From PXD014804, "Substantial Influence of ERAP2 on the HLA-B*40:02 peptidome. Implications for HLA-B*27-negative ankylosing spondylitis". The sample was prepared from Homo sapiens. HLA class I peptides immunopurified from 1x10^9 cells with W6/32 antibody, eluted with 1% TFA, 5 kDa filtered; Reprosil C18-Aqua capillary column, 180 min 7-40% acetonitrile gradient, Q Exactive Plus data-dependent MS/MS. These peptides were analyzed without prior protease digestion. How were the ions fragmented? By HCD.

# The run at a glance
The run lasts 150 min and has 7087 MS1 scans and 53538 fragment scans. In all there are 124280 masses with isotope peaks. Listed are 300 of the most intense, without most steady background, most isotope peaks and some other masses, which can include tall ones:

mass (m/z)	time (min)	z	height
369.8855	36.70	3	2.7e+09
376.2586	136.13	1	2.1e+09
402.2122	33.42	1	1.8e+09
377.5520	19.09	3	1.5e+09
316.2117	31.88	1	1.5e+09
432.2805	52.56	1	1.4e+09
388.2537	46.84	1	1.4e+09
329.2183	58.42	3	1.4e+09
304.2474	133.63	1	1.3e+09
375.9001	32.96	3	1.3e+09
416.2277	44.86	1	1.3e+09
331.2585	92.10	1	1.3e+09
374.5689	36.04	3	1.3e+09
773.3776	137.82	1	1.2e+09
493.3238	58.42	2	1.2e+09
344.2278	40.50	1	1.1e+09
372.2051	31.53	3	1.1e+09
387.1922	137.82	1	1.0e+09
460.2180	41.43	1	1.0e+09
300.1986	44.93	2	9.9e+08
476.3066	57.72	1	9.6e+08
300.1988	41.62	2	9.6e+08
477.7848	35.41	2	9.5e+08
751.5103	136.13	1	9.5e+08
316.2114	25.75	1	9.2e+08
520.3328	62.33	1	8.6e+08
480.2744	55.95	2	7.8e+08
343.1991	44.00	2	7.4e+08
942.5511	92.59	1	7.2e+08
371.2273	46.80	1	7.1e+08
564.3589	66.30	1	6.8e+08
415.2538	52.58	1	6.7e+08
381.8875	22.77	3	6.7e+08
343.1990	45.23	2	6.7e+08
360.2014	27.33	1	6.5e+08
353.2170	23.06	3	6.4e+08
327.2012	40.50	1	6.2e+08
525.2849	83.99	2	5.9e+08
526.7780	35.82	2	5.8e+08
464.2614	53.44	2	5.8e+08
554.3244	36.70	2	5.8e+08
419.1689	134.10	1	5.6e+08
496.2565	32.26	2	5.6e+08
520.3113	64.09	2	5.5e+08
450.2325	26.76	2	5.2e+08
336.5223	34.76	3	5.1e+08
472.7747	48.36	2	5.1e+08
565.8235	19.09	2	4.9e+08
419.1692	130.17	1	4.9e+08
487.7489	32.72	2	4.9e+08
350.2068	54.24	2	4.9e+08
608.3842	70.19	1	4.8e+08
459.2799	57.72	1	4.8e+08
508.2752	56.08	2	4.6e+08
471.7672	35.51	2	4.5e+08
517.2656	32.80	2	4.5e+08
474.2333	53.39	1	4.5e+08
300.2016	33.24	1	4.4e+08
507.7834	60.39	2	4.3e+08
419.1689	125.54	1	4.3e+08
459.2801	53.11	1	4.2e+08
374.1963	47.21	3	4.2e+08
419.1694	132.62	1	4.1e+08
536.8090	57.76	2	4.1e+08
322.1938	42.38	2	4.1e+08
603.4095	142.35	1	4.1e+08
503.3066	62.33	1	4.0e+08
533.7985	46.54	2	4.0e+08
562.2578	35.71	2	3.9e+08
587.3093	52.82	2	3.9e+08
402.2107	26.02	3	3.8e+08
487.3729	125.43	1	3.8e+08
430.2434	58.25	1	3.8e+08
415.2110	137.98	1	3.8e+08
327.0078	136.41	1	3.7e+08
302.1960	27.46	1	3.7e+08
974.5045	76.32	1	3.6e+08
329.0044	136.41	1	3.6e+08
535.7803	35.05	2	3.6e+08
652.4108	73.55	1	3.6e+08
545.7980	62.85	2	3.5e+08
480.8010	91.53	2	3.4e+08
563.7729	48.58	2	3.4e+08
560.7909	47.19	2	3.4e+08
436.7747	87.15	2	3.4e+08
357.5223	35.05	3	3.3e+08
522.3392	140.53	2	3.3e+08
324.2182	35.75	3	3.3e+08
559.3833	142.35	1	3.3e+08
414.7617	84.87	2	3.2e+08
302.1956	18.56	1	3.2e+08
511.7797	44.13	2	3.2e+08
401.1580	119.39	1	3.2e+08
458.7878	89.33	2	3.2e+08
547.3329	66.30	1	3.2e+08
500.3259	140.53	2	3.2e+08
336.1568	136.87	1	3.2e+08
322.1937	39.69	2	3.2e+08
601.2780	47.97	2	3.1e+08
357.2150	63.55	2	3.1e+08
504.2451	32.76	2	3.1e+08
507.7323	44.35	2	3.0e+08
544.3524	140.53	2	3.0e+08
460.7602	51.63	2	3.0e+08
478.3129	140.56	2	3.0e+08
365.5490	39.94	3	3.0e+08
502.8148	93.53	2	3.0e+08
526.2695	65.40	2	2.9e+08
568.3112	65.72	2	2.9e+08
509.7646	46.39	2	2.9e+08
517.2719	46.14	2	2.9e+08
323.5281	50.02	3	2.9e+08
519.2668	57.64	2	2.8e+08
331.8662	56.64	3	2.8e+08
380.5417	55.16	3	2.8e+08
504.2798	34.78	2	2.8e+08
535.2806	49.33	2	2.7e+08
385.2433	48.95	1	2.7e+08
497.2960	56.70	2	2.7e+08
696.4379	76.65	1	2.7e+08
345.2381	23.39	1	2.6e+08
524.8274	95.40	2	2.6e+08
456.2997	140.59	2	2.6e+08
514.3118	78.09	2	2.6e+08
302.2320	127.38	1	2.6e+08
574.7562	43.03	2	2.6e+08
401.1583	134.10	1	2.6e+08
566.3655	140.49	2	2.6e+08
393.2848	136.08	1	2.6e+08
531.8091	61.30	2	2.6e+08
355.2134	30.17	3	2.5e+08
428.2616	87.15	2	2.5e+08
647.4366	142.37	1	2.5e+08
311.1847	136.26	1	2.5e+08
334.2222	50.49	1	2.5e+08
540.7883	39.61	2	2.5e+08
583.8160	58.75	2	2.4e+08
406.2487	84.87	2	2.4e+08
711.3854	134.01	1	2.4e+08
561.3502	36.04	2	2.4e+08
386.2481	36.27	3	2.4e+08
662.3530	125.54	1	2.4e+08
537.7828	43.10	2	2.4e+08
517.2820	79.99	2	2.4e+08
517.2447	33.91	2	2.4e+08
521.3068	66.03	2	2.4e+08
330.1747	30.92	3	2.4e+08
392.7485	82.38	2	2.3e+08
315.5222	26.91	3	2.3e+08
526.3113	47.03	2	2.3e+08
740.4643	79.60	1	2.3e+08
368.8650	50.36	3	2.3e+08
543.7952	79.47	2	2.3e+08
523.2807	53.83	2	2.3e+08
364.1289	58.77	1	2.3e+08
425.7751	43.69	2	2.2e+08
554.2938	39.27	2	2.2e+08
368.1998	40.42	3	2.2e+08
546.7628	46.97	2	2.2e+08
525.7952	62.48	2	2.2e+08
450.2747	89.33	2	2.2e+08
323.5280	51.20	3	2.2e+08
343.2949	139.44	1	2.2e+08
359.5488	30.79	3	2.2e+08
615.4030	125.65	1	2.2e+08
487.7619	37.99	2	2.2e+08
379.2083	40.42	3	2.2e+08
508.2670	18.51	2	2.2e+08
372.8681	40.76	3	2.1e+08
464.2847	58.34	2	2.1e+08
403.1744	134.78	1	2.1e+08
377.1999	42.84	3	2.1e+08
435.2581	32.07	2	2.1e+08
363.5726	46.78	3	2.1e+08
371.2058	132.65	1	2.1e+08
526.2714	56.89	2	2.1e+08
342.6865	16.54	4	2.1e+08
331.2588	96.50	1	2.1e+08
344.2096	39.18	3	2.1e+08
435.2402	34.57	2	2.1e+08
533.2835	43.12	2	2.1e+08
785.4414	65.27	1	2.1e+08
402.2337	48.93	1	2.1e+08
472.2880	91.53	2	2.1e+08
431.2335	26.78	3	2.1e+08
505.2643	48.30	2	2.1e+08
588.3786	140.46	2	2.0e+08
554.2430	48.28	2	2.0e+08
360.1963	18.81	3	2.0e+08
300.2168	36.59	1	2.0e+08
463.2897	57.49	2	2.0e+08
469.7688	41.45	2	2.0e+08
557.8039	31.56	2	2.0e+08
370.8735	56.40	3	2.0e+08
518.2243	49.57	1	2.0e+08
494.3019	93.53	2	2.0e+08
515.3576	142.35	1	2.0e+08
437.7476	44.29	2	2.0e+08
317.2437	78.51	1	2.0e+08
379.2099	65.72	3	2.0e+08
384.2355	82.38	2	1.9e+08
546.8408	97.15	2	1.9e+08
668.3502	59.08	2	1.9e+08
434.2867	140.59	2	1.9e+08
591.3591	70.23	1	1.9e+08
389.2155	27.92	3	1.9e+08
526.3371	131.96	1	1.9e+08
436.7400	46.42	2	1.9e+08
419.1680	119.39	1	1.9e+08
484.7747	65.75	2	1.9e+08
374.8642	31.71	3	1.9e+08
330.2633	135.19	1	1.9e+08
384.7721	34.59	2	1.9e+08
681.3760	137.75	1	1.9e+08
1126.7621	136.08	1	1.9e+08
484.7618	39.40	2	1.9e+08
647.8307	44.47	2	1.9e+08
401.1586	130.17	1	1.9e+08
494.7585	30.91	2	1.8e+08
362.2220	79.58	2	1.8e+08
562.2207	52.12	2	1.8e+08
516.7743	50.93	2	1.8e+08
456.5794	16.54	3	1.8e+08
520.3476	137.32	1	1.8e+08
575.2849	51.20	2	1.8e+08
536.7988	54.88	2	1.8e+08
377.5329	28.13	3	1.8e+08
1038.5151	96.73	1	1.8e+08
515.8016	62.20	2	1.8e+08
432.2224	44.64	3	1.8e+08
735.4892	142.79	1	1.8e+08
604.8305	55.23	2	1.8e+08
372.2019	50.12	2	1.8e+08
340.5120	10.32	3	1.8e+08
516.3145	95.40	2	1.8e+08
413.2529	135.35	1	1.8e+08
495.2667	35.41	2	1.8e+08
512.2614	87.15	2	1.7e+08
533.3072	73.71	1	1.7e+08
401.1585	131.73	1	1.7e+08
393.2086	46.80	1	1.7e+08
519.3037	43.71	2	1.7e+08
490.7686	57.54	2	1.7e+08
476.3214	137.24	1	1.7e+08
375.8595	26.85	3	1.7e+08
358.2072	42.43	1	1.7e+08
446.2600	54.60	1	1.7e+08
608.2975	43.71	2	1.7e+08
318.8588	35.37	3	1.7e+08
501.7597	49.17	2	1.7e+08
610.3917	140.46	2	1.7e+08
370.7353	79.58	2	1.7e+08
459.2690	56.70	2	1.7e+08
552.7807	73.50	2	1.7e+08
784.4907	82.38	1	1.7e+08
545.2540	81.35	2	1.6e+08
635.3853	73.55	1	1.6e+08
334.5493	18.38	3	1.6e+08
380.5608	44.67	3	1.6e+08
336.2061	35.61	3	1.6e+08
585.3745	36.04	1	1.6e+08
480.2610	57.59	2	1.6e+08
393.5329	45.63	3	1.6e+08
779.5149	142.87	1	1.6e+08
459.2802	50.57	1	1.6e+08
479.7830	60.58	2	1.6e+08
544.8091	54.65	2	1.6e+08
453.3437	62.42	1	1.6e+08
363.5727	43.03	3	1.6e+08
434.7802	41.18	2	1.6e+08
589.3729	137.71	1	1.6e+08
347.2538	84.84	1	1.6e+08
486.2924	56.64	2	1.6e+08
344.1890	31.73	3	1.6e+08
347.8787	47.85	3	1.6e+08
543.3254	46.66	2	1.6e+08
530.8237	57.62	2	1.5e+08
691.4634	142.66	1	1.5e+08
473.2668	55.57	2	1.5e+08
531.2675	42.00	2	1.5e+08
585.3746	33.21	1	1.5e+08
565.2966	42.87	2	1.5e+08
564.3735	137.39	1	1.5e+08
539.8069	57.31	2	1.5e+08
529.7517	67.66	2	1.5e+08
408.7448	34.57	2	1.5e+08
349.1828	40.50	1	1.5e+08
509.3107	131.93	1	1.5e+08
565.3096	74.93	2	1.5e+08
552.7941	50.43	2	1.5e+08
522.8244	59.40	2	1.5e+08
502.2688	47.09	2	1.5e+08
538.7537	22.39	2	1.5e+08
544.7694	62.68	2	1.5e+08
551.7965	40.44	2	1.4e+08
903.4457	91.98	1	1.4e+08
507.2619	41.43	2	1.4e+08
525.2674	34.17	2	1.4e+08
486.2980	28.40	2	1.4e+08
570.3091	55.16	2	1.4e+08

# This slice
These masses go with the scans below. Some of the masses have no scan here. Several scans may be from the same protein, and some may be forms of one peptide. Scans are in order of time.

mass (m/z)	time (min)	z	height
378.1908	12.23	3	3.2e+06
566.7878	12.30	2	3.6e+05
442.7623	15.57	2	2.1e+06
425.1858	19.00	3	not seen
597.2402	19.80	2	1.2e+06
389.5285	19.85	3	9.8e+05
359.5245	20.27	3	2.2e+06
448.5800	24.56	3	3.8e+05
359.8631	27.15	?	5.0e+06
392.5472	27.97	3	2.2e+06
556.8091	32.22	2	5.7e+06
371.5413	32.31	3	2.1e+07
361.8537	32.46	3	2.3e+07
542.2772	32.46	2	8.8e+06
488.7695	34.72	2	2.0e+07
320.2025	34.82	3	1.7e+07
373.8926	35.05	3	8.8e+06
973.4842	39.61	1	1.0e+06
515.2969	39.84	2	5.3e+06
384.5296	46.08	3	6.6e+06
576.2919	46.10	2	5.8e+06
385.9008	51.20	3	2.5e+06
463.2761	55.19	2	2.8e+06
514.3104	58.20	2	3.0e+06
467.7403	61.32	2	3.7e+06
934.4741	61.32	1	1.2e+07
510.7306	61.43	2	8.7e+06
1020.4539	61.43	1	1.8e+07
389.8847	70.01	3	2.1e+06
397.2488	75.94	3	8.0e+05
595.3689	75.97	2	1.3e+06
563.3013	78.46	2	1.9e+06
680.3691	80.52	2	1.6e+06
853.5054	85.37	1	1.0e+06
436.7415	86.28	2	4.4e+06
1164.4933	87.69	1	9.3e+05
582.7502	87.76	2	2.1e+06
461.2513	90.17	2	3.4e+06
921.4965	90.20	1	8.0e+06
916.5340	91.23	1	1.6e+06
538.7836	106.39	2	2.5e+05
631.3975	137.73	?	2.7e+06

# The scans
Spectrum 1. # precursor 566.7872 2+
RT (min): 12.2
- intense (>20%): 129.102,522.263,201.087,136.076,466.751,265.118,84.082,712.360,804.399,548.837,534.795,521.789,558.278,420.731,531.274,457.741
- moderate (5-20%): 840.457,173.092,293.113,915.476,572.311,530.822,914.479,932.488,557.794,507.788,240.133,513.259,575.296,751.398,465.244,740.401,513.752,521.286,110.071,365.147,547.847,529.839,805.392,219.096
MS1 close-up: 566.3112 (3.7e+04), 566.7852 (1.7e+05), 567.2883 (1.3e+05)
What each peak is: 219.096 y2 +EA | 575.296 y5 +KEV | 712.360 y6 +H | 840.457 y7 +K | 420.731 y7++ | 293.113 b2 +YE | 914.479 b7 | 457.741 b7++ | 522.263 b8++ +E | 201.087 y2-H2O | 513.259 b8-H2O++ | 513.752 b8-NH3++ | 265.118 a2 | 84.082 immonium K-NH3 | 110.071 immonium H | 136.076 immonium Y | 915.476 b7 iso1
Peptide candidates:
1. YEKHKEVEA: confident

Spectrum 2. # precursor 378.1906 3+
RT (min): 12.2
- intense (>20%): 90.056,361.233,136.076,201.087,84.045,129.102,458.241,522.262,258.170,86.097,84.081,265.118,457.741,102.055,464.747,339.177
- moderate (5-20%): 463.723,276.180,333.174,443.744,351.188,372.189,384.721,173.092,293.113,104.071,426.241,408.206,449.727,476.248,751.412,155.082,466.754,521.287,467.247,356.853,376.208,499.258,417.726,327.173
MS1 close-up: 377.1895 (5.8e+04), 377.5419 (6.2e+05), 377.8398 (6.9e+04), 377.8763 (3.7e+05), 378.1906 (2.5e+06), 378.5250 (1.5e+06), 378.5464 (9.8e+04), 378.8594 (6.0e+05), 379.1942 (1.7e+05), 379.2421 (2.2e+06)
The same neutral mass as scan 1, at another charge and at about the same time. The peaks in common include that scan's b2, b7++ and b8++.
What each peak is: 90.056 y1 +A | 293.113 b2 +YE | 408.206 b6++ | 457.741 b7++ +V | 522.262 b8++ +E | 201.087 y2-H2O | 476.248 y8-H2O++ | 265.118 a2 | 372.189 precursor-H2O+++ | 84.045 immonium E-H2O | 84.081 immonium K-NH3 | 102.055 immonium E | 136.076 immonium Y
Peptide candidates:
1. YEKHKEVEA: fairly confident

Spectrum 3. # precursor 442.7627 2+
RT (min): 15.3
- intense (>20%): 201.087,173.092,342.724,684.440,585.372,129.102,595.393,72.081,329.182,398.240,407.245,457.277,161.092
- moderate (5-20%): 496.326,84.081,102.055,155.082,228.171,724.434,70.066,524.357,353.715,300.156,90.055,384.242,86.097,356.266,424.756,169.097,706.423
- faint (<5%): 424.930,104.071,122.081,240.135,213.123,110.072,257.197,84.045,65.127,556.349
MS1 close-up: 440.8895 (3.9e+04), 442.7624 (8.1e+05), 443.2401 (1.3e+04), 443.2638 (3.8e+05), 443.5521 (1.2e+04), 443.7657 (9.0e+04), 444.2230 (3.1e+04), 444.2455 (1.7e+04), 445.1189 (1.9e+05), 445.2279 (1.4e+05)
What each peak is: 90.055 y1 +A | 161.092 y2 +A | 329.182 y4 +PA | 457.277 y5 +K | 585.372 y6 +K | 684.440 y7 +V | 342.724 y7++ | 407.245 y8++ +E | 201.087 b2 +AE | 300.156 b3 +V | 556.349 b5 +KK | 724.434 b7 +PA | 398.240 b8++ +A | 706.423 b7-H2O | 353.715 b7-H2O++ | 173.092 a2 | 169.097 int. PA | 228.171 int. VK | 240.135 int. PAA | 257.197 int. KK | 356.266 int. VKK | 70.066 immonium P | 72.081 immonium V | 84.045 immonium E-H2O | 84.081 immonium K-NH3 | 102.055 immonium E
Peptide candidates:
1. AEVKKPAAA: confident

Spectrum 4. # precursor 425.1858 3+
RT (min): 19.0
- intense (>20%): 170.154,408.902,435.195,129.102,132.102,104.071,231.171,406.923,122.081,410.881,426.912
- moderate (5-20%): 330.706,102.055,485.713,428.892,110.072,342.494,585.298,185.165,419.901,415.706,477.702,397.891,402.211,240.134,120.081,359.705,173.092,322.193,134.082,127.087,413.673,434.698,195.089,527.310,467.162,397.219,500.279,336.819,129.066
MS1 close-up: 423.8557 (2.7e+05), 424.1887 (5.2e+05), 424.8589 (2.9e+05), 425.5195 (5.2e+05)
What each peak is: nothing assigned
Peptide candidates: not identified

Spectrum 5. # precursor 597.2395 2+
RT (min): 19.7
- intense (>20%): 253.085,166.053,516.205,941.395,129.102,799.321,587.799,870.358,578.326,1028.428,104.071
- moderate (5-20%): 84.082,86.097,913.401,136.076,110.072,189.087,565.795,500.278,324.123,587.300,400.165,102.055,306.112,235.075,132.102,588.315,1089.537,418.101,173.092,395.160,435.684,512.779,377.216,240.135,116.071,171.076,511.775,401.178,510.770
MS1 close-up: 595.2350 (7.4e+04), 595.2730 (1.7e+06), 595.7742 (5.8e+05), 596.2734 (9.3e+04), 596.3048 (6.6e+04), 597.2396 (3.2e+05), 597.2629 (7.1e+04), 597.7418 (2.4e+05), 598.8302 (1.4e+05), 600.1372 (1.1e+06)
What each peak is: 166.053 y1 +M[Oxidation] | 253.085 y2 +S | 324.123 y3 +A | 395.160 y4 +A | 401.178 b3 +RED | 516.205 b4 +D | 799.321 b7 +PGE | 400.165 b7++ | 870.358 b8 +A | 435.684 b8++ | 941.395 b9 +A | 1028.428 b10 +S | 189.087 y2-CH4SO | 235.075 y2-H2O | 306.112 y3-H2O | 913.401 a9 | 102.055 immonium E
Peptide candidates:
1. REDDPGEAASM[Oxidation]: confident

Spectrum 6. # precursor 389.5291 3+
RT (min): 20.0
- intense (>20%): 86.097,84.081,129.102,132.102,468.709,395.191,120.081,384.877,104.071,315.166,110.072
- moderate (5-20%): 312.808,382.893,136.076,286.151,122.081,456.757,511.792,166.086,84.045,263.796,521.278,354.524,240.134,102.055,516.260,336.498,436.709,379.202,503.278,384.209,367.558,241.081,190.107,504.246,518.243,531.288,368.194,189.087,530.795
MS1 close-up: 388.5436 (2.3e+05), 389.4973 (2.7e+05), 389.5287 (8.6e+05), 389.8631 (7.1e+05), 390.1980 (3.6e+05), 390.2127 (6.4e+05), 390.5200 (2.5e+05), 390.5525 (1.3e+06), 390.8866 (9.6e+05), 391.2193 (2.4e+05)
What each peak is: 132.102 y1 +L | 395.191 b6++ | 468.709 b7++ +M[Oxidation] | 518.243 b8++ +V | 368.194 precursor-CH4SO+++ | 84.045 immonium E-H2O | 86.097 immonium L/I | 102.055 immonium E | 110.072 immonium H
Peptide candidates:
1. HERTHQM[Oxidation]VL: fairly confident

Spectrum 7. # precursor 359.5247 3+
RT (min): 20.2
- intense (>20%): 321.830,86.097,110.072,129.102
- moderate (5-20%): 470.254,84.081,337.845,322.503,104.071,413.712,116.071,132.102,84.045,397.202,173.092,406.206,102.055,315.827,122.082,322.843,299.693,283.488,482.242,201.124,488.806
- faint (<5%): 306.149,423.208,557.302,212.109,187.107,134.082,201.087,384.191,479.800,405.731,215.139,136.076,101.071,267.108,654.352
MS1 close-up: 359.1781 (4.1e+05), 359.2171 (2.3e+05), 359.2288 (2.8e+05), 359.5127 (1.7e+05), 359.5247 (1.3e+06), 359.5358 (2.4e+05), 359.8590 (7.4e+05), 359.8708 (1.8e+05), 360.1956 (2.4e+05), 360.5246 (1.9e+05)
What each peak is: 132.102 y1 +I | 557.302 y5 | 654.352 y6 +P | 405.731 y7++ +R | 470.254 y8++ +E | 267.108 b2 +HE | 423.208 b3 +R | 212.109 b3++ | 84.045 immonium E-H2O | 86.097 immonium L/I | 102.055 immonium E | 110.072 immonium H
Peptide candidates:
1. HERPPGRDI: confident

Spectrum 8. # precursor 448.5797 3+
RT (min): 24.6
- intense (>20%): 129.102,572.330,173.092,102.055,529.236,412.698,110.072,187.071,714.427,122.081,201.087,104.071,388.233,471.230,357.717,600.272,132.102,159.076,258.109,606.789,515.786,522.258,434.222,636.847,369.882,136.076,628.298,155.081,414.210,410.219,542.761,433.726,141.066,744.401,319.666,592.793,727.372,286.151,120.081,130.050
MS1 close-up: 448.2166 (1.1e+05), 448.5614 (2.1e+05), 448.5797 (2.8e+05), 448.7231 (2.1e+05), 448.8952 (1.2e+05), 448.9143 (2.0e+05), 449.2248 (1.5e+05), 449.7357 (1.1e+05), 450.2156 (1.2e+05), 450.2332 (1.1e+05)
What each peak is: 132.102 y1 +L | 515.786 y8++ | 572.330 y9++ +L | 636.847 y10++ +E | 201.087 b2 +AE | 173.092 a2 | 102.055 immonium E
Peptide candidates:
1. AELNEKKNERL: fairly confident

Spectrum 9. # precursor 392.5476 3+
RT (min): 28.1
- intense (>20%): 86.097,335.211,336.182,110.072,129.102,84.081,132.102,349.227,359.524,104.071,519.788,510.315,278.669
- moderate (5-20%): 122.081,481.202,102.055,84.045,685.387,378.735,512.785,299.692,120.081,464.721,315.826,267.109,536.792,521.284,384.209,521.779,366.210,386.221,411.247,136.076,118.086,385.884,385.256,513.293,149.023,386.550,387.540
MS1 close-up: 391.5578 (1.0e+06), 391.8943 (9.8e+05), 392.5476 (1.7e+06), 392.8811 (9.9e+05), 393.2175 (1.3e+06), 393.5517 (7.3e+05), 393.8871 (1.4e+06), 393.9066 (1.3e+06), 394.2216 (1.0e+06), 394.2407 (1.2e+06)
What each peak is: 118.086 y1 +V | 519.788 y9++ | 267.109 b2 +HE | 464.721 b8-NH3++ | 386.550 precursor-H2O+++ | 84.045 immonium E-H2O | 86.097 immonium L/I | 102.055 immonium E | 110.072 immonium H
Peptide candidates:
1. HERPPGRDIV: tentative

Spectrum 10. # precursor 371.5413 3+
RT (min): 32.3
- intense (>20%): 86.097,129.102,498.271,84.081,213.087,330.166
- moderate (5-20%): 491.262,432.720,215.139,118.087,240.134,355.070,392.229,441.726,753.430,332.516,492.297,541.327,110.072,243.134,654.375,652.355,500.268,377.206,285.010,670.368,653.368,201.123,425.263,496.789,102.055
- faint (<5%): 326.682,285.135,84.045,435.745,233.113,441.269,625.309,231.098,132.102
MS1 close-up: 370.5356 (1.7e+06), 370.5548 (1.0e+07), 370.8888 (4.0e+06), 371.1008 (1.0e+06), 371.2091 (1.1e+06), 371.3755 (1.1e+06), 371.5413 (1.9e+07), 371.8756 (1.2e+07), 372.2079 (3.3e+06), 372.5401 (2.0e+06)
What each peak is: 118.087 y1 +V | 233.113 y2 +D | 330.166 y3 +P | 435.745 y7++ | 500.268 y8++ +E | 243.134 b2 +IE | 392.229 b6++ | 498.271 b8++ +PD | 491.262 y8-H2O++ | 215.139 a2 | 213.087 int. PD | 285.135 int. FH | 541.327 int. KKFH | 84.045 immonium E-H2O | 84.081 immonium K-NH3 | 86.097 immonium L/I | 102.055 immonium E | 110.072 immonium H
Peptide candidates:
1. IEKKFHPDV: confident

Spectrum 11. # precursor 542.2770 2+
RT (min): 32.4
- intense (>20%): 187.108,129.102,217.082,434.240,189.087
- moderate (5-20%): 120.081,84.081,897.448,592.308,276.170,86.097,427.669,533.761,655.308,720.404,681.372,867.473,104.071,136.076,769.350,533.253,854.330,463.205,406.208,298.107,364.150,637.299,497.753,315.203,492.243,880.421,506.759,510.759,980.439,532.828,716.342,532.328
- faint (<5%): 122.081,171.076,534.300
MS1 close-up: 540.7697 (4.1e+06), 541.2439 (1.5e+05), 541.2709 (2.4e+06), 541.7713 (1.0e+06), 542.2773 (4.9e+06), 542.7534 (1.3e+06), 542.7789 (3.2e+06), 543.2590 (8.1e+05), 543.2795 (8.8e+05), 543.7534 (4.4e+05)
What each peak is: 187.108 y2 +PA | 315.203 y3 +K | 592.308 y5 +YN | 720.404 y6 +K | 867.473 y7 +F | 434.240 y7++ | 217.082 b2 +SE | 364.150 b3 +F | 492.243 b4 +K | 655.308 b5 +Y | 769.350 b6 +N | 897.448 b7 +K | 497.753 b8++ +P | 637.299 b5-H2O | 880.421 b7-NH3 | 189.087 a2 | 533.761 precursor-NH3++ | 276.170 int. FK | 406.208 int. KYN | 534.300 int. KYNK | 84.081 immonium K-NH3 | 120.081 immonium F | 136.076 immonium Y
Peptide candidates:
1. SEFKYNKPA: confident

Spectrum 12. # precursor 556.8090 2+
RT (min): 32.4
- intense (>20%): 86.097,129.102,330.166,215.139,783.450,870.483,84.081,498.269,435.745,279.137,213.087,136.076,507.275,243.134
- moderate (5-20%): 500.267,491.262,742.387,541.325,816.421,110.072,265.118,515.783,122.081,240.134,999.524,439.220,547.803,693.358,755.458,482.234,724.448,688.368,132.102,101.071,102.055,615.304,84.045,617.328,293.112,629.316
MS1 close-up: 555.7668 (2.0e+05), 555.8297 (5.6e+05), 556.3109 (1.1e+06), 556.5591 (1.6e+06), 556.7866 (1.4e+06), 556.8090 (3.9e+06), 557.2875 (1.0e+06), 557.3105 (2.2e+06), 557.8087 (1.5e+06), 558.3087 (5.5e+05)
Same neutral mass as scan 10, in a different charge state and at about the same time. The peaks in common include scan 10's b2, b8++, y3, y7++ and y8++.
What each peak is: 330.166 y3 +PDV | 742.387 y6 +KFH | 870.483 y7 +K | 435.745 y7++ | 999.524 y8 +E | 500.267 y8++ | 243.134 b2 +IE | 783.450 b6 | 498.269 b8++ +PD | 491.262 y8-H2O++ | 215.139 a2 | 755.458 a6 | 547.803 precursor-H2O++ | 213.087 int. PD | 541.325 int. KKFH | 84.045 immonium E-H2O | 84.081 immonium K-NH3 | 86.097 immonium L/I | 102.055 immonium E | 110.072 immonium H
Peptide candidates:
1. IEKKFHPDV: confident

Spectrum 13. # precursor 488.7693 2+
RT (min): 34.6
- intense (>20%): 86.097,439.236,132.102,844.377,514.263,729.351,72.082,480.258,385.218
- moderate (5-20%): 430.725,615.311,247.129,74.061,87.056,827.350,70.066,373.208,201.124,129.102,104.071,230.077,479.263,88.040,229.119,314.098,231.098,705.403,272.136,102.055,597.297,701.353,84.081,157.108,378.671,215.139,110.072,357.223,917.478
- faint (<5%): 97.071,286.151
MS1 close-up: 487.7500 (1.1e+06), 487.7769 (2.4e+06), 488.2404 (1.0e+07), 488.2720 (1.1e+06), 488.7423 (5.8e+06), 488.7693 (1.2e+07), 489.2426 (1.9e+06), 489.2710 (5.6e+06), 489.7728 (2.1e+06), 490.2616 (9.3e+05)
What each peak is: 705.403 y6 | 272.136 b2 +RD | 373.208 b6++ | 286.151 b5-H2O++ | 480.258 precursor-NH3++ | 72.082 immonium V | 87.056 immonium N | 88.040 immonium D
Peptide candidates:
1. RDFVARNV: fairly confident

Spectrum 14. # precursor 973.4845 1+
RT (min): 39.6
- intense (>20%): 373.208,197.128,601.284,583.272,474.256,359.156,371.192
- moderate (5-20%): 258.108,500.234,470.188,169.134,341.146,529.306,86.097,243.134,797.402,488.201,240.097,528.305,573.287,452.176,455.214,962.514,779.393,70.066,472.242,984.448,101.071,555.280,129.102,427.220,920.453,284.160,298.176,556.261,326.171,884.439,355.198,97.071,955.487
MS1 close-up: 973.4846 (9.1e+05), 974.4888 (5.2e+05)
What each peak is: 373.208 y4 | 474.256 y5 +T | 243.134 b2 +IE | 371.192 b3 +Q | 500.234 b4 +E | 601.284 b5 +T | 797.402 b7 +PV | 884.439 b8 +S | 355.198 y4-H2O | 583.272 b5-H2O | 779.393 b7-H2O | 472.242 a4 | 573.287 a5 | 169.134 int. PV-CO | 197.128 int. PV | 240.097 int. EQ-H2O | 258.108 int. EQ | 284.160 int. PVS | 298.176 int. TPV | 341.146 int. QET-H2O | 359.156 int. QET | 427.220 int. ETPV | 488.201 int. EQET | 70.066 immonium P | 86.097 immonium L/I | 101.071 immonium Q
Peptide candidates:
1. IEQETPVSA: confident

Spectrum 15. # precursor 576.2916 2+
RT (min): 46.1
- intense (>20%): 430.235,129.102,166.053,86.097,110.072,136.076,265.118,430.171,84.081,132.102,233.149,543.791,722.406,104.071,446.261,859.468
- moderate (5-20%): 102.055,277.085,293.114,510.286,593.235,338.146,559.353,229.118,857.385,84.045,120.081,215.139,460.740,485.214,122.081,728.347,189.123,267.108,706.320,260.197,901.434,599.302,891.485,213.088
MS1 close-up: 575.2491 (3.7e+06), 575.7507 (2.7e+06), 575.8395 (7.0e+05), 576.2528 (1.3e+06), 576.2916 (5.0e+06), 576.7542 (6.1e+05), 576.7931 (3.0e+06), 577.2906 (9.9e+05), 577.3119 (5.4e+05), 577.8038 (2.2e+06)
What each peak is: 132.102 y1 +L | 189.123 y2 +G | 446.261 y4 +KE | 722.406 y6 +YI | 859.468 y7 +H | 430.235 y7++ | 293.114 b2 +YE | 430.171 b3 +H | 593.235 b4 +Y | 706.320 b5 +I | 265.118 a2 | 267.108 int. EH | 84.045 immonium E-H2O | 84.081 immonium K-NH3 | 86.097 immonium L/I | 102.055 immonium E | 110.072 immonium H | 136.076 immonium Y
Peptide candidates:
1. YEHYIKEGL: confident

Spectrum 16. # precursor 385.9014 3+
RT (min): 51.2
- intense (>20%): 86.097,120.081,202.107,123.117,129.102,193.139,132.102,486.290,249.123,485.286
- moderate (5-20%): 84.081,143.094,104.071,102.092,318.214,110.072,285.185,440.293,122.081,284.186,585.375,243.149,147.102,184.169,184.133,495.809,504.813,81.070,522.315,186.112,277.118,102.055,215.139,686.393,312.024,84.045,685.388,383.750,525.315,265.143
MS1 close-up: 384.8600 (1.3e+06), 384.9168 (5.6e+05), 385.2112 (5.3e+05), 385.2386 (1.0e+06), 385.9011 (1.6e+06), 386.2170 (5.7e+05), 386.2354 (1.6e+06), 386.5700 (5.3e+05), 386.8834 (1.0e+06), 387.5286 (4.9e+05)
What each peak is: 132.102 y1 +L | 525.315 y4 +HQK | 383.750 y6++ +LK | 440.293 y7++ +L | 504.813 y8++ +E | 277.118 b2 +FE | 495.809 y8-H2O++ | 249.123 a2 | 522.315 int. KHQK | 84.045 immonium E-H2O | 84.081 immonium K-NH3 | 86.097 immonium L/I | 102.055 immonium E | 110.072 immonium H | 120.081 immonium F
Peptide candidates:
1. FELLKHQKL: confident

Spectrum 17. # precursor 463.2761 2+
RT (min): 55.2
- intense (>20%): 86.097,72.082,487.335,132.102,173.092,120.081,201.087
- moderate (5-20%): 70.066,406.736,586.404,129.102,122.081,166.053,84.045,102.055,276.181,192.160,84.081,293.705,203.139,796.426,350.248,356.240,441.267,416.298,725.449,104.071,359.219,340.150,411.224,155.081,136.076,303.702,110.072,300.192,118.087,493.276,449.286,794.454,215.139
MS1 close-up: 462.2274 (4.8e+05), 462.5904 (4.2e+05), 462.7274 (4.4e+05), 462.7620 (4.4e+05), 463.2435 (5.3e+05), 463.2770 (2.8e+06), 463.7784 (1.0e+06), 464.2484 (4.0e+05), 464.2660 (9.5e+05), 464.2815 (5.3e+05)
What each peak is: 132.102 y1 +L | 416.298 y3 +RK | 487.335 y4 +A | 586.404 y5 +V | 293.705 y5++ | 350.248 y6++ +L | 340.150 b3 +[Gln->pyro-Glu]-QDL | 794.454 b7 | 84.045 a1 | 356.240 int. ARK | 72.082 immonium V | 84.081 immonium K-NH3 | 86.097 immonium L/I
Peptide candidates:
1. [Gln->pyro-Glu]-QDLVARKL: confident

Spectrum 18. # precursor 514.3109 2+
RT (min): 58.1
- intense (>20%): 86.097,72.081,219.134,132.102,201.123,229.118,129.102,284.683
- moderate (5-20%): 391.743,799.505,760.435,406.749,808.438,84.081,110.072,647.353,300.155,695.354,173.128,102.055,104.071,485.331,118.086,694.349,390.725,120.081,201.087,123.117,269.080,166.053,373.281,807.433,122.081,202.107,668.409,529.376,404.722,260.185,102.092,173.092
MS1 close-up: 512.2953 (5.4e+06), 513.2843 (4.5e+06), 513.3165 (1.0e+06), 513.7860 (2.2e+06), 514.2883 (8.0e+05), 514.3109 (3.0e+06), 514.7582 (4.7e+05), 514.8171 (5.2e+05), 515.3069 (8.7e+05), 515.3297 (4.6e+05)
What each peak is: 132.102 y1 +L | 373.281 y3 +KI | 529.376 y5 +GV | 799.505 y8 +AAQ | 229.118 b2 +VE | 300.155 b3 +A | 391.743 y8-NH3++ | 201.123 a2 | 173.092 int. EA-CO | 201.087 int. EA | 72.081 immonium V | 84.081 immonium K-NH3 | 86.097 immonium L/I | 102.055 immonium E
Peptide candidates:
1. VEAAQGVKIL: confident

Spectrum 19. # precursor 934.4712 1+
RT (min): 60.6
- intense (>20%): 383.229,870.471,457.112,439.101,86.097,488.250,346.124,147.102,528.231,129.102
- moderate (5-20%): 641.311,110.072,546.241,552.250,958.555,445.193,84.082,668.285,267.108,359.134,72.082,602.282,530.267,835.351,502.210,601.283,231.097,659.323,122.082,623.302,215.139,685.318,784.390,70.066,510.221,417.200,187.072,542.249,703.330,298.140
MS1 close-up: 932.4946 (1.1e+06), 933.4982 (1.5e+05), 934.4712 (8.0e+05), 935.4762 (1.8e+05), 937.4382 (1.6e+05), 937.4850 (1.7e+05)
What each peak is: 231.097 b2 +TE | 346.124 b3 +D | 445.193 b4 +V | 546.241 b5 +T | 659.323 b6 +I | 528.231 b5-H2O | 641.311 b6-H2O | 417.200 a4 | 72.082 immonium V | 86.097 immonium L/I
Peptide candidates:
1. TEDVTISAV: confident

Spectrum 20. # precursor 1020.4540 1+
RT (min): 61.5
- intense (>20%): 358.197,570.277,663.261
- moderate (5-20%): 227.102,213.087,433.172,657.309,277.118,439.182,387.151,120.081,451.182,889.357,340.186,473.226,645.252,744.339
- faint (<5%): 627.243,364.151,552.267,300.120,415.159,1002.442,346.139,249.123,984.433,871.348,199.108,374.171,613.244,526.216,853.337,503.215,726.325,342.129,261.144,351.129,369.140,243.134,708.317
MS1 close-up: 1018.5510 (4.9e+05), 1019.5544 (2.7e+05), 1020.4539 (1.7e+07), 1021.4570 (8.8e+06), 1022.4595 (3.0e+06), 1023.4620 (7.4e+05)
What each peak is: 261.144 y2 +EL | 358.197 y3 +P | 473.226 y4 +D | 570.277 y5 +P | 657.309 y6 +S | 744.339 y7 +S | 277.118 b2 +FE | 364.151 b3 +S | 451.182 b4 +S | 663.261 b6 +PD | 889.357 b8 +PE | 243.134 y2-H2O | 340.186 y3-H2O | 552.267 y5-H2O | 726.325 y7-H2O | 433.172 b4-H2O | 645.252 b6-H2O | 871.348 b8-H2O | 249.123 a2 | 1002.442 precursor-H2O | 199.108 int. PE-CO | 213.087 int. PD | 227.102 int. PE | 300.120 int. SPD | 342.129 int. DPE | 387.151 int. SSPD | 439.182 int. PDPE | 120.081 immonium F
Peptide candidates:
1. FESSPDPEL: confident

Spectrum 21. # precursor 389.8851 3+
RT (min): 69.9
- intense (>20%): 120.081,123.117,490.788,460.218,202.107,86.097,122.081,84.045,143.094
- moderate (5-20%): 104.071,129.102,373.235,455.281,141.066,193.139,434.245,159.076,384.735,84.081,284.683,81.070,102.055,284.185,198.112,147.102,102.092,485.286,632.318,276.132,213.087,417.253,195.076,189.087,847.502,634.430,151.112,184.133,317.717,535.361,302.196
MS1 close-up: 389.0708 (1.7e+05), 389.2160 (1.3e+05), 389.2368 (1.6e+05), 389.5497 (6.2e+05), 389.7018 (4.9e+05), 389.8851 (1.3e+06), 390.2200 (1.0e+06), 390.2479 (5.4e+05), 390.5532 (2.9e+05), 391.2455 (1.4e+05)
What each peak is: 535.361 y4 | 634.430 y5 +V | 317.717 y5++ | 455.281 y7++ +FQ | 373.235 y6-NH3++ | 102.055 a1 | 84.045 immonium E-H2O | 84.081 immonium K-NH3 | 86.097 immonium L/I | 120.081 immonium F
Peptide candidates:
1. EEFQVFKKL: fairly confident

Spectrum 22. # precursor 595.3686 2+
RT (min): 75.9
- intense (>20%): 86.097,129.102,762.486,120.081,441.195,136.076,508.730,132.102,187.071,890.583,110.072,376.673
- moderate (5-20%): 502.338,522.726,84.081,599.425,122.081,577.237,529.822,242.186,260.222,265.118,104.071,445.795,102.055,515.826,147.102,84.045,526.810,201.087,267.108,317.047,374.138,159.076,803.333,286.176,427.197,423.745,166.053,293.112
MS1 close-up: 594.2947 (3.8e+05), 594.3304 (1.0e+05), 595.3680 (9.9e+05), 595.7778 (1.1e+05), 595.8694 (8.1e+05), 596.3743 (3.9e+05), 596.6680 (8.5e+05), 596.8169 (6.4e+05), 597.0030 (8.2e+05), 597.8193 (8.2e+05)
What each peak is: 132.102 y1 +L | 599.425 y5 | 762.486 y6 +Y | 890.583 y7 +K | 445.795 y7++ | 502.338 y8++ +L | 187.071 b2 +GE | 423.745 b7++ | 529.822 b9++ +IV | 159.076 a2 | 242.186 int. LK | 84.045 immonium E-H2O | 84.081 immonium K-NH3 | 86.097 immonium L/I | 102.055 immonium E | 136.076 immonium Y
Peptide candidates:
1. GELKYVRIVL: confident

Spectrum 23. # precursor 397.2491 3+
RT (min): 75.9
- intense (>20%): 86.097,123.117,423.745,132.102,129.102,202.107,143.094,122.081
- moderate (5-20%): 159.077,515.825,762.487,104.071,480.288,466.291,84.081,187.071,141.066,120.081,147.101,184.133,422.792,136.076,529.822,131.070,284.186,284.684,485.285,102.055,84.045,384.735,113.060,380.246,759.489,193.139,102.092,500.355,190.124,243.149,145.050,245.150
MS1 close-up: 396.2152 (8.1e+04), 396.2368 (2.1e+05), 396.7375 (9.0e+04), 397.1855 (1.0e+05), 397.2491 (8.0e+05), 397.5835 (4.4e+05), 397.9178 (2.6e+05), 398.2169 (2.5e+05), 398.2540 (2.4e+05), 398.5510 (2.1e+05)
Same neutral mass as scan 22, at another charge and at about the same time. Recurring here: that scan's b2, b7++, b9++, y1 and y6.
What each peak is: 132.102 y1 +L | 500.355 y4 +RIV | 762.487 y6 +YV | 187.071 b2 +GE | 423.745 b7++ | 480.288 b8++ +I | 529.822 b9++ +V | 159.077 a2 | 84.045 immonium E-H2O | 84.081 immonium K-NH3 | 86.097 immonium L/I | 102.055 immonium E | 136.076 immonium Y
Peptide candidates:
1. GELKYVRIVL: confident

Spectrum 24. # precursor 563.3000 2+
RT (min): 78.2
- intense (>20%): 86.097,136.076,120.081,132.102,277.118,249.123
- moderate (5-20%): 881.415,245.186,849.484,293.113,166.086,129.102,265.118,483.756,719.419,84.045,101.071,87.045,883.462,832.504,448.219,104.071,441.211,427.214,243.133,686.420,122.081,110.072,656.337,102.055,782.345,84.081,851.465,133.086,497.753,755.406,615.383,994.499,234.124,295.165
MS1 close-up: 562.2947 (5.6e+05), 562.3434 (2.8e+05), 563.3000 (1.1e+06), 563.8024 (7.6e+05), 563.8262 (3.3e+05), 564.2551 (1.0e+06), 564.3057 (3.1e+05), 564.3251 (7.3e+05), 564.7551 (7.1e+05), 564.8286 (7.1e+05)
What each peak is: 132.102 y1 +L | 615.383 y5 | 686.420 y6 +A | 849.484 y7 +Y | 277.118 b2 +FE | 448.219 b7++ | 994.499 b8 +V | 497.753 b8++ | 249.123 a2 | 265.118 int. EY-CO | 293.113 int. EY | 84.045 immonium E-H2O | 86.097 immonium L/I | 102.055 immonium E | 120.081 immonium F | 136.076 immonium Y
Peptide candidates:
1. FEYAVERVL: confident

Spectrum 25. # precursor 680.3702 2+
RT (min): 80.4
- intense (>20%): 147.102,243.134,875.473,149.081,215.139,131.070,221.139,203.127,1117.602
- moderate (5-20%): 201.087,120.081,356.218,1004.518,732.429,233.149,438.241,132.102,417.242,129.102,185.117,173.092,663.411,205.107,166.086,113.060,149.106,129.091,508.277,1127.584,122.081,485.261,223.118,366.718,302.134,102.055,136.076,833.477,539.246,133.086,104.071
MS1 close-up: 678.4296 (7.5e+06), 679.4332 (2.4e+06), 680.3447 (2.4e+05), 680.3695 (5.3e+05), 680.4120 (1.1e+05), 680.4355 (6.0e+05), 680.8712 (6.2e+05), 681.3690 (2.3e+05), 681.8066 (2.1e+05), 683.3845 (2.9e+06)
What each peak is: 132.102 y1 +L | 233.149 y2 +T | 508.277 y4 +QF | 875.473 y7 +PNR | 438.241 y7++ | 1004.518 y8 +E | 1117.602 y9 +L | 243.134 b2 +IE | 356.218 b3 +L | 485.261 b4 +E | 1127.584 b9 | 215.139 a2 | 102.055 immonium E | 120.081 immonium F
Peptide candidates:
1. IELEPNRQFTL: confident

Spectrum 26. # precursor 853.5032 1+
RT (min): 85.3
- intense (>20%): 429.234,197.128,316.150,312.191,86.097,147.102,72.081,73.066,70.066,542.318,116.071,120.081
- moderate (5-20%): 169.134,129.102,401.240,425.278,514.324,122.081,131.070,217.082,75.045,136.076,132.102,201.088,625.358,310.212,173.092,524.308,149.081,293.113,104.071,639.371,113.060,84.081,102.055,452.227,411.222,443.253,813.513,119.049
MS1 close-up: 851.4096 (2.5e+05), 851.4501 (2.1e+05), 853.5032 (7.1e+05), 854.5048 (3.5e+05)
What each peak is: 116.071 y1 +P | 312.191 y3 +PV | 425.278 y4 +L | 217.082 b2 +SE | 316.150 b3 +V | 429.234 b4 +I | 542.318 b5 +L | 639.371 b6 +P | 197.128 y2-H2O | 411.222 b4-H2O | 524.308 b5-H2O | 401.240 a4 | 514.324 a5 | 310.212 int. LPV | 70.066 immonium P | 72.081 immonium V | 86.097 immonium L/I | 102.055 immonium E
Peptide candidates:
1. SEVILPVP: fairly confident

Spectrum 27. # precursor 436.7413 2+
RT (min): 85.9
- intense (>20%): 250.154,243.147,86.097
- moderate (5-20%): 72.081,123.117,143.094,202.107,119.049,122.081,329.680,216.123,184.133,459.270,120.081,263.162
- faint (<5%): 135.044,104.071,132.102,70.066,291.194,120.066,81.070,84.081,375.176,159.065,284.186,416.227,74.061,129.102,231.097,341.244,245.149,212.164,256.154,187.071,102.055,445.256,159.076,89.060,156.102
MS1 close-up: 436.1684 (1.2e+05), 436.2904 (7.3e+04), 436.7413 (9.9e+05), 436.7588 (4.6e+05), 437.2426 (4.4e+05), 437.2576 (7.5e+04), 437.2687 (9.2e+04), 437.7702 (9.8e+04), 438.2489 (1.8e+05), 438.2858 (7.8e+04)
What each peak is: nothing assigned
Peptide candidates: unidentified

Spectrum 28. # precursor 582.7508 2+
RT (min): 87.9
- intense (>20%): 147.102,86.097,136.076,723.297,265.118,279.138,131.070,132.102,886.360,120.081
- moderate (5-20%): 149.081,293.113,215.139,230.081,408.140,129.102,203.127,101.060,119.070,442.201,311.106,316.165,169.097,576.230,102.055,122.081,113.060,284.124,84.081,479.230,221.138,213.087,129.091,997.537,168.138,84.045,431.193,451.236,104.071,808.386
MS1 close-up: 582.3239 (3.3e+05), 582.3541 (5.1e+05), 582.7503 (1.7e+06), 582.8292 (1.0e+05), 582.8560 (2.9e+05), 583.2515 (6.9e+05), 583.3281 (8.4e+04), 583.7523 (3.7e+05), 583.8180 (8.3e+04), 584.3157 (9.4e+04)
What each peak is: 132.102 y1 +L | 279.138 y2 +M[Oxidation] | 442.201 y3 +Y | 293.113 b2 +YE | 408.140 b3 +D | 576.230 b5 +PA | 723.297 b6 +F | 886.360 b7 +Y | 215.139 y2-CH4SO | 808.386 y7-CH4SO | 265.118 a2 | 169.097 int. PA | 213.087 int. DP | 284.124 int. DPA | 311.106 int. YM[Oxidation] | 316.165 int. PAF | 431.193 int. DPAF | 479.230 int. PAFY | 84.045 immonium E-H2O | 86.097 immonium L/I | 102.055 immonium E | 120.081 immonium F | 136.076 immonium Y
Peptide candidates:
1. YEDPAFYM[Oxidation]L: confident

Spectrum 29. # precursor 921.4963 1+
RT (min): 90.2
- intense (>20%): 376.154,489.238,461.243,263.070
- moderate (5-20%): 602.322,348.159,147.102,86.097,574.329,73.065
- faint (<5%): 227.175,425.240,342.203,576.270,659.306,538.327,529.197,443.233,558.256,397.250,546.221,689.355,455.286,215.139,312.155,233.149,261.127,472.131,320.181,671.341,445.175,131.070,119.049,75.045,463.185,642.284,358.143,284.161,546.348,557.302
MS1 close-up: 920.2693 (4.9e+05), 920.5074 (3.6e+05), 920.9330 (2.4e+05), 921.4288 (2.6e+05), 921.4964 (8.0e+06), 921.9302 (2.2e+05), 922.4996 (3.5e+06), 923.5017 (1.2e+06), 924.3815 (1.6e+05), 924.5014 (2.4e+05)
What each peak is: 233.149 y2 +TL | 320.181 y3 +S | 546.348 y5 +II | 263.070 b2 +M[Oxidation]D | 376.154 b3 +L | 489.238 b4 +I | 602.322 b5 +I | 689.355 b6 +S | 215.139 y2-H2O | 312.155 b3-CH4SO | 425.240 b4-CH4SO | 538.327 b5-CH4SO | 671.341 b6-H2O | 348.159 a3 | 461.243 a4 | 574.329 a5 | 227.175 int. LI | 342.203 int. DLI | 455.286 int. DLII | 86.097 immonium L/I
Peptide candidates:
1. M[Oxidation]DLIISTL: confident

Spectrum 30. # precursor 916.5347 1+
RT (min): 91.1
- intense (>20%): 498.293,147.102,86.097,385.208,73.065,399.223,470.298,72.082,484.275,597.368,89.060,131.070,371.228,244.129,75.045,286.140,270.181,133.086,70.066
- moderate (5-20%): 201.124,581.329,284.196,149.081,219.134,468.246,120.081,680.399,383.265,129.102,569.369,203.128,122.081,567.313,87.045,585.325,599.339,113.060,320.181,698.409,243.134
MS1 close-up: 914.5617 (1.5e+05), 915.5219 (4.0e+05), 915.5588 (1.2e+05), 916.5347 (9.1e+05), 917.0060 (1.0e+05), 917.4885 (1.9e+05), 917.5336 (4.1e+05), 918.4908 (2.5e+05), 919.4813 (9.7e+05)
What each peak is: 219.134 y2 +SI | 320.181 y3 +T | 385.208 b4 | 498.293 b5 +I | 698.409 b7 +VT | 201.124 y2-H2O | 680.399 b7-H2O | 470.298 a5 | 270.181 int. GIV | 284.196 int. IGI | 286.140 int. DIG | 371.228 int. GIVT | 383.265 int. IGIV | 399.223 int. DIGI | 72.082 immonium V | 86.097 immonium L/I
Peptide candidates:
1. VDIGIVTSI: fairly confident

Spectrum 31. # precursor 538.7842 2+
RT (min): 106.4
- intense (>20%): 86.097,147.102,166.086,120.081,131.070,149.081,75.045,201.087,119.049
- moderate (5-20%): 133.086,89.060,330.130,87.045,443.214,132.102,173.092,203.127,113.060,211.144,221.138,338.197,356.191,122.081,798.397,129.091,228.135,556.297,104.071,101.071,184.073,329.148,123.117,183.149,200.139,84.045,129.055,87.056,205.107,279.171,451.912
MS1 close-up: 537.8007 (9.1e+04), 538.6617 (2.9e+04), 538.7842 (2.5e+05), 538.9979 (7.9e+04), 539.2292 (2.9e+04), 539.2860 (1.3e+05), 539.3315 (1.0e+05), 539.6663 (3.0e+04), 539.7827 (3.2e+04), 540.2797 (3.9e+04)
What each peak is: 166.086 y1 +F | 279.171 y2 +L | 201.087 b2 +AE | 330.130 b3 +E | 443.214 b4 +L | 556.297 b5 +L | 798.397 b7 +QN | 173.092 a2 | 356.191 int. LQN | 84.045 immonium E-H2O | 86.097 immonium L/I | 87.056 immonium N | 101.071 immonium Q | 120.081 immonium F
Peptide candidates:
1. AEELLQNLF: confident

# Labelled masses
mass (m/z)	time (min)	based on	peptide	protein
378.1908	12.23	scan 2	YEKHKEVEA	EIF5B
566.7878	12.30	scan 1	YEKHKEVEA	EIF5B
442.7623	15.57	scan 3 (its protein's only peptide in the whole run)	AEVKKPAAA	SERPINH1 (rests on one peptide)
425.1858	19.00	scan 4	unknown	-
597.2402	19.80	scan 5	REDDPGEAASM[Oxidation]	NUP107
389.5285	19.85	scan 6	HERTHQM[Oxidation]VL	NUP107
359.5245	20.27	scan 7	HERPPGRDI	TP53BP2
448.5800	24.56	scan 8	AELNEKKNERL	SRRM2
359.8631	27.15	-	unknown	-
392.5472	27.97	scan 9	HERPPGRDIV (uncertain)	TP53BP2, if the peptide is right
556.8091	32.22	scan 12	IEKKFHPDV	UBE2T
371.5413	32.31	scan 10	IEKKFHPDV	UBE2T
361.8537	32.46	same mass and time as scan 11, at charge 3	SEFKYNKPA	UBE2T
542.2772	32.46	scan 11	SEFKYNKPA	UBE2T
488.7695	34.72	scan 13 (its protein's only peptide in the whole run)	RDFVARNV	PEG10 (rests on one peptide)
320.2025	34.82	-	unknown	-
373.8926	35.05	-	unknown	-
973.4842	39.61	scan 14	IEQETPVSA	ARFGAP2
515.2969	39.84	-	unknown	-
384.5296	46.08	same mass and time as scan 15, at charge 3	YEHYIKEGL	DDX20
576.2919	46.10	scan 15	YEHYIKEGL	DDX20
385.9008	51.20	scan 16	FELLKHQKL	RBM28
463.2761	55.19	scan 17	[Gln->pyro-Glu]-QDLVARKL	PLEKHO1
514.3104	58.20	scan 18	VEAAQGVKIL	EIF5B
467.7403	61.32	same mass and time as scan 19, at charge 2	TEDVTISAV	NUP107
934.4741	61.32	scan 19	TEDVTISAV	NUP107
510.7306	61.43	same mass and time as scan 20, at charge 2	FESSPDPEL	SRRM2
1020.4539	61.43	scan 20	FESSPDPEL	SRRM2
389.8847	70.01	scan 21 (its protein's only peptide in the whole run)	EEFQVFKKL	MTERF4 (rests on one peptide)
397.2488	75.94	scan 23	GELKYVRIVL	RBM28
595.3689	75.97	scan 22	GELKYVRIVL	RBM28
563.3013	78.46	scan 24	FEYAVERVL	SPG7
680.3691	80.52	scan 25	IELEPNRQFTL	PELO
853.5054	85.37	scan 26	SEVILPVP	ENO1
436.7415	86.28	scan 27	unknown	-
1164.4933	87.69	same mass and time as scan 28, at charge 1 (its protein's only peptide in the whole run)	YEDPAFYM[Oxidation]L	IL21R (rests on one peptide)
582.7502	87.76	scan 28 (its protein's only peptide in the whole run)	YEDPAFYM[Oxidation]L	IL21R (rests on one peptide)
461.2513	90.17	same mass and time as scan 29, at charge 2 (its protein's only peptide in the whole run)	M[Oxidation]DLIISTL	PSMG2 (rests on one peptide)
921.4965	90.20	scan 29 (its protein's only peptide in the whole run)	M[Oxidation]DLIISTL	PSMG2 (rests on one peptide)
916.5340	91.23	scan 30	VDIGIVTSI	EIF5B
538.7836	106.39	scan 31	AEELLQNLF	DENND1C
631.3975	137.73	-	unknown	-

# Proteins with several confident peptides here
- Scans 1, 2, 18 and 30: 3 peptides of Eukaryotic translation initiation factor 5B (EIF5B, O60841). These scans cover residues 919-934 and 1133-1141 of its 1220 residues.
- Scans 5, 6 and 19: 3 peptides of Nuclear pore complex protein Nup107 (NUP107, P57740). These scans cover residues 131-139, 142-152 and 840-848 of its 925 residues.
- Scans 8 and 20: 2 peptides of Serine/arginine repetitive matrix protein 2 (SRRM2, Q9UQ35). These scans cover residues 125-135 and 873-881 of its 2752 residues.
- Scans 10, 11 and 12: 2 peptides of Ubiquitin-conjugating enzyme E2 T (UBE2T, Q9NPD8). These scans cover residues 130-138 and 189-197 of its 197 residues.
- Scans 16, 22 and 23: 2 peptides of RNA-binding protein 28 (RBM28, Q9NW13). These scans cover residues 359-368 and 469-477 of its 759 residues.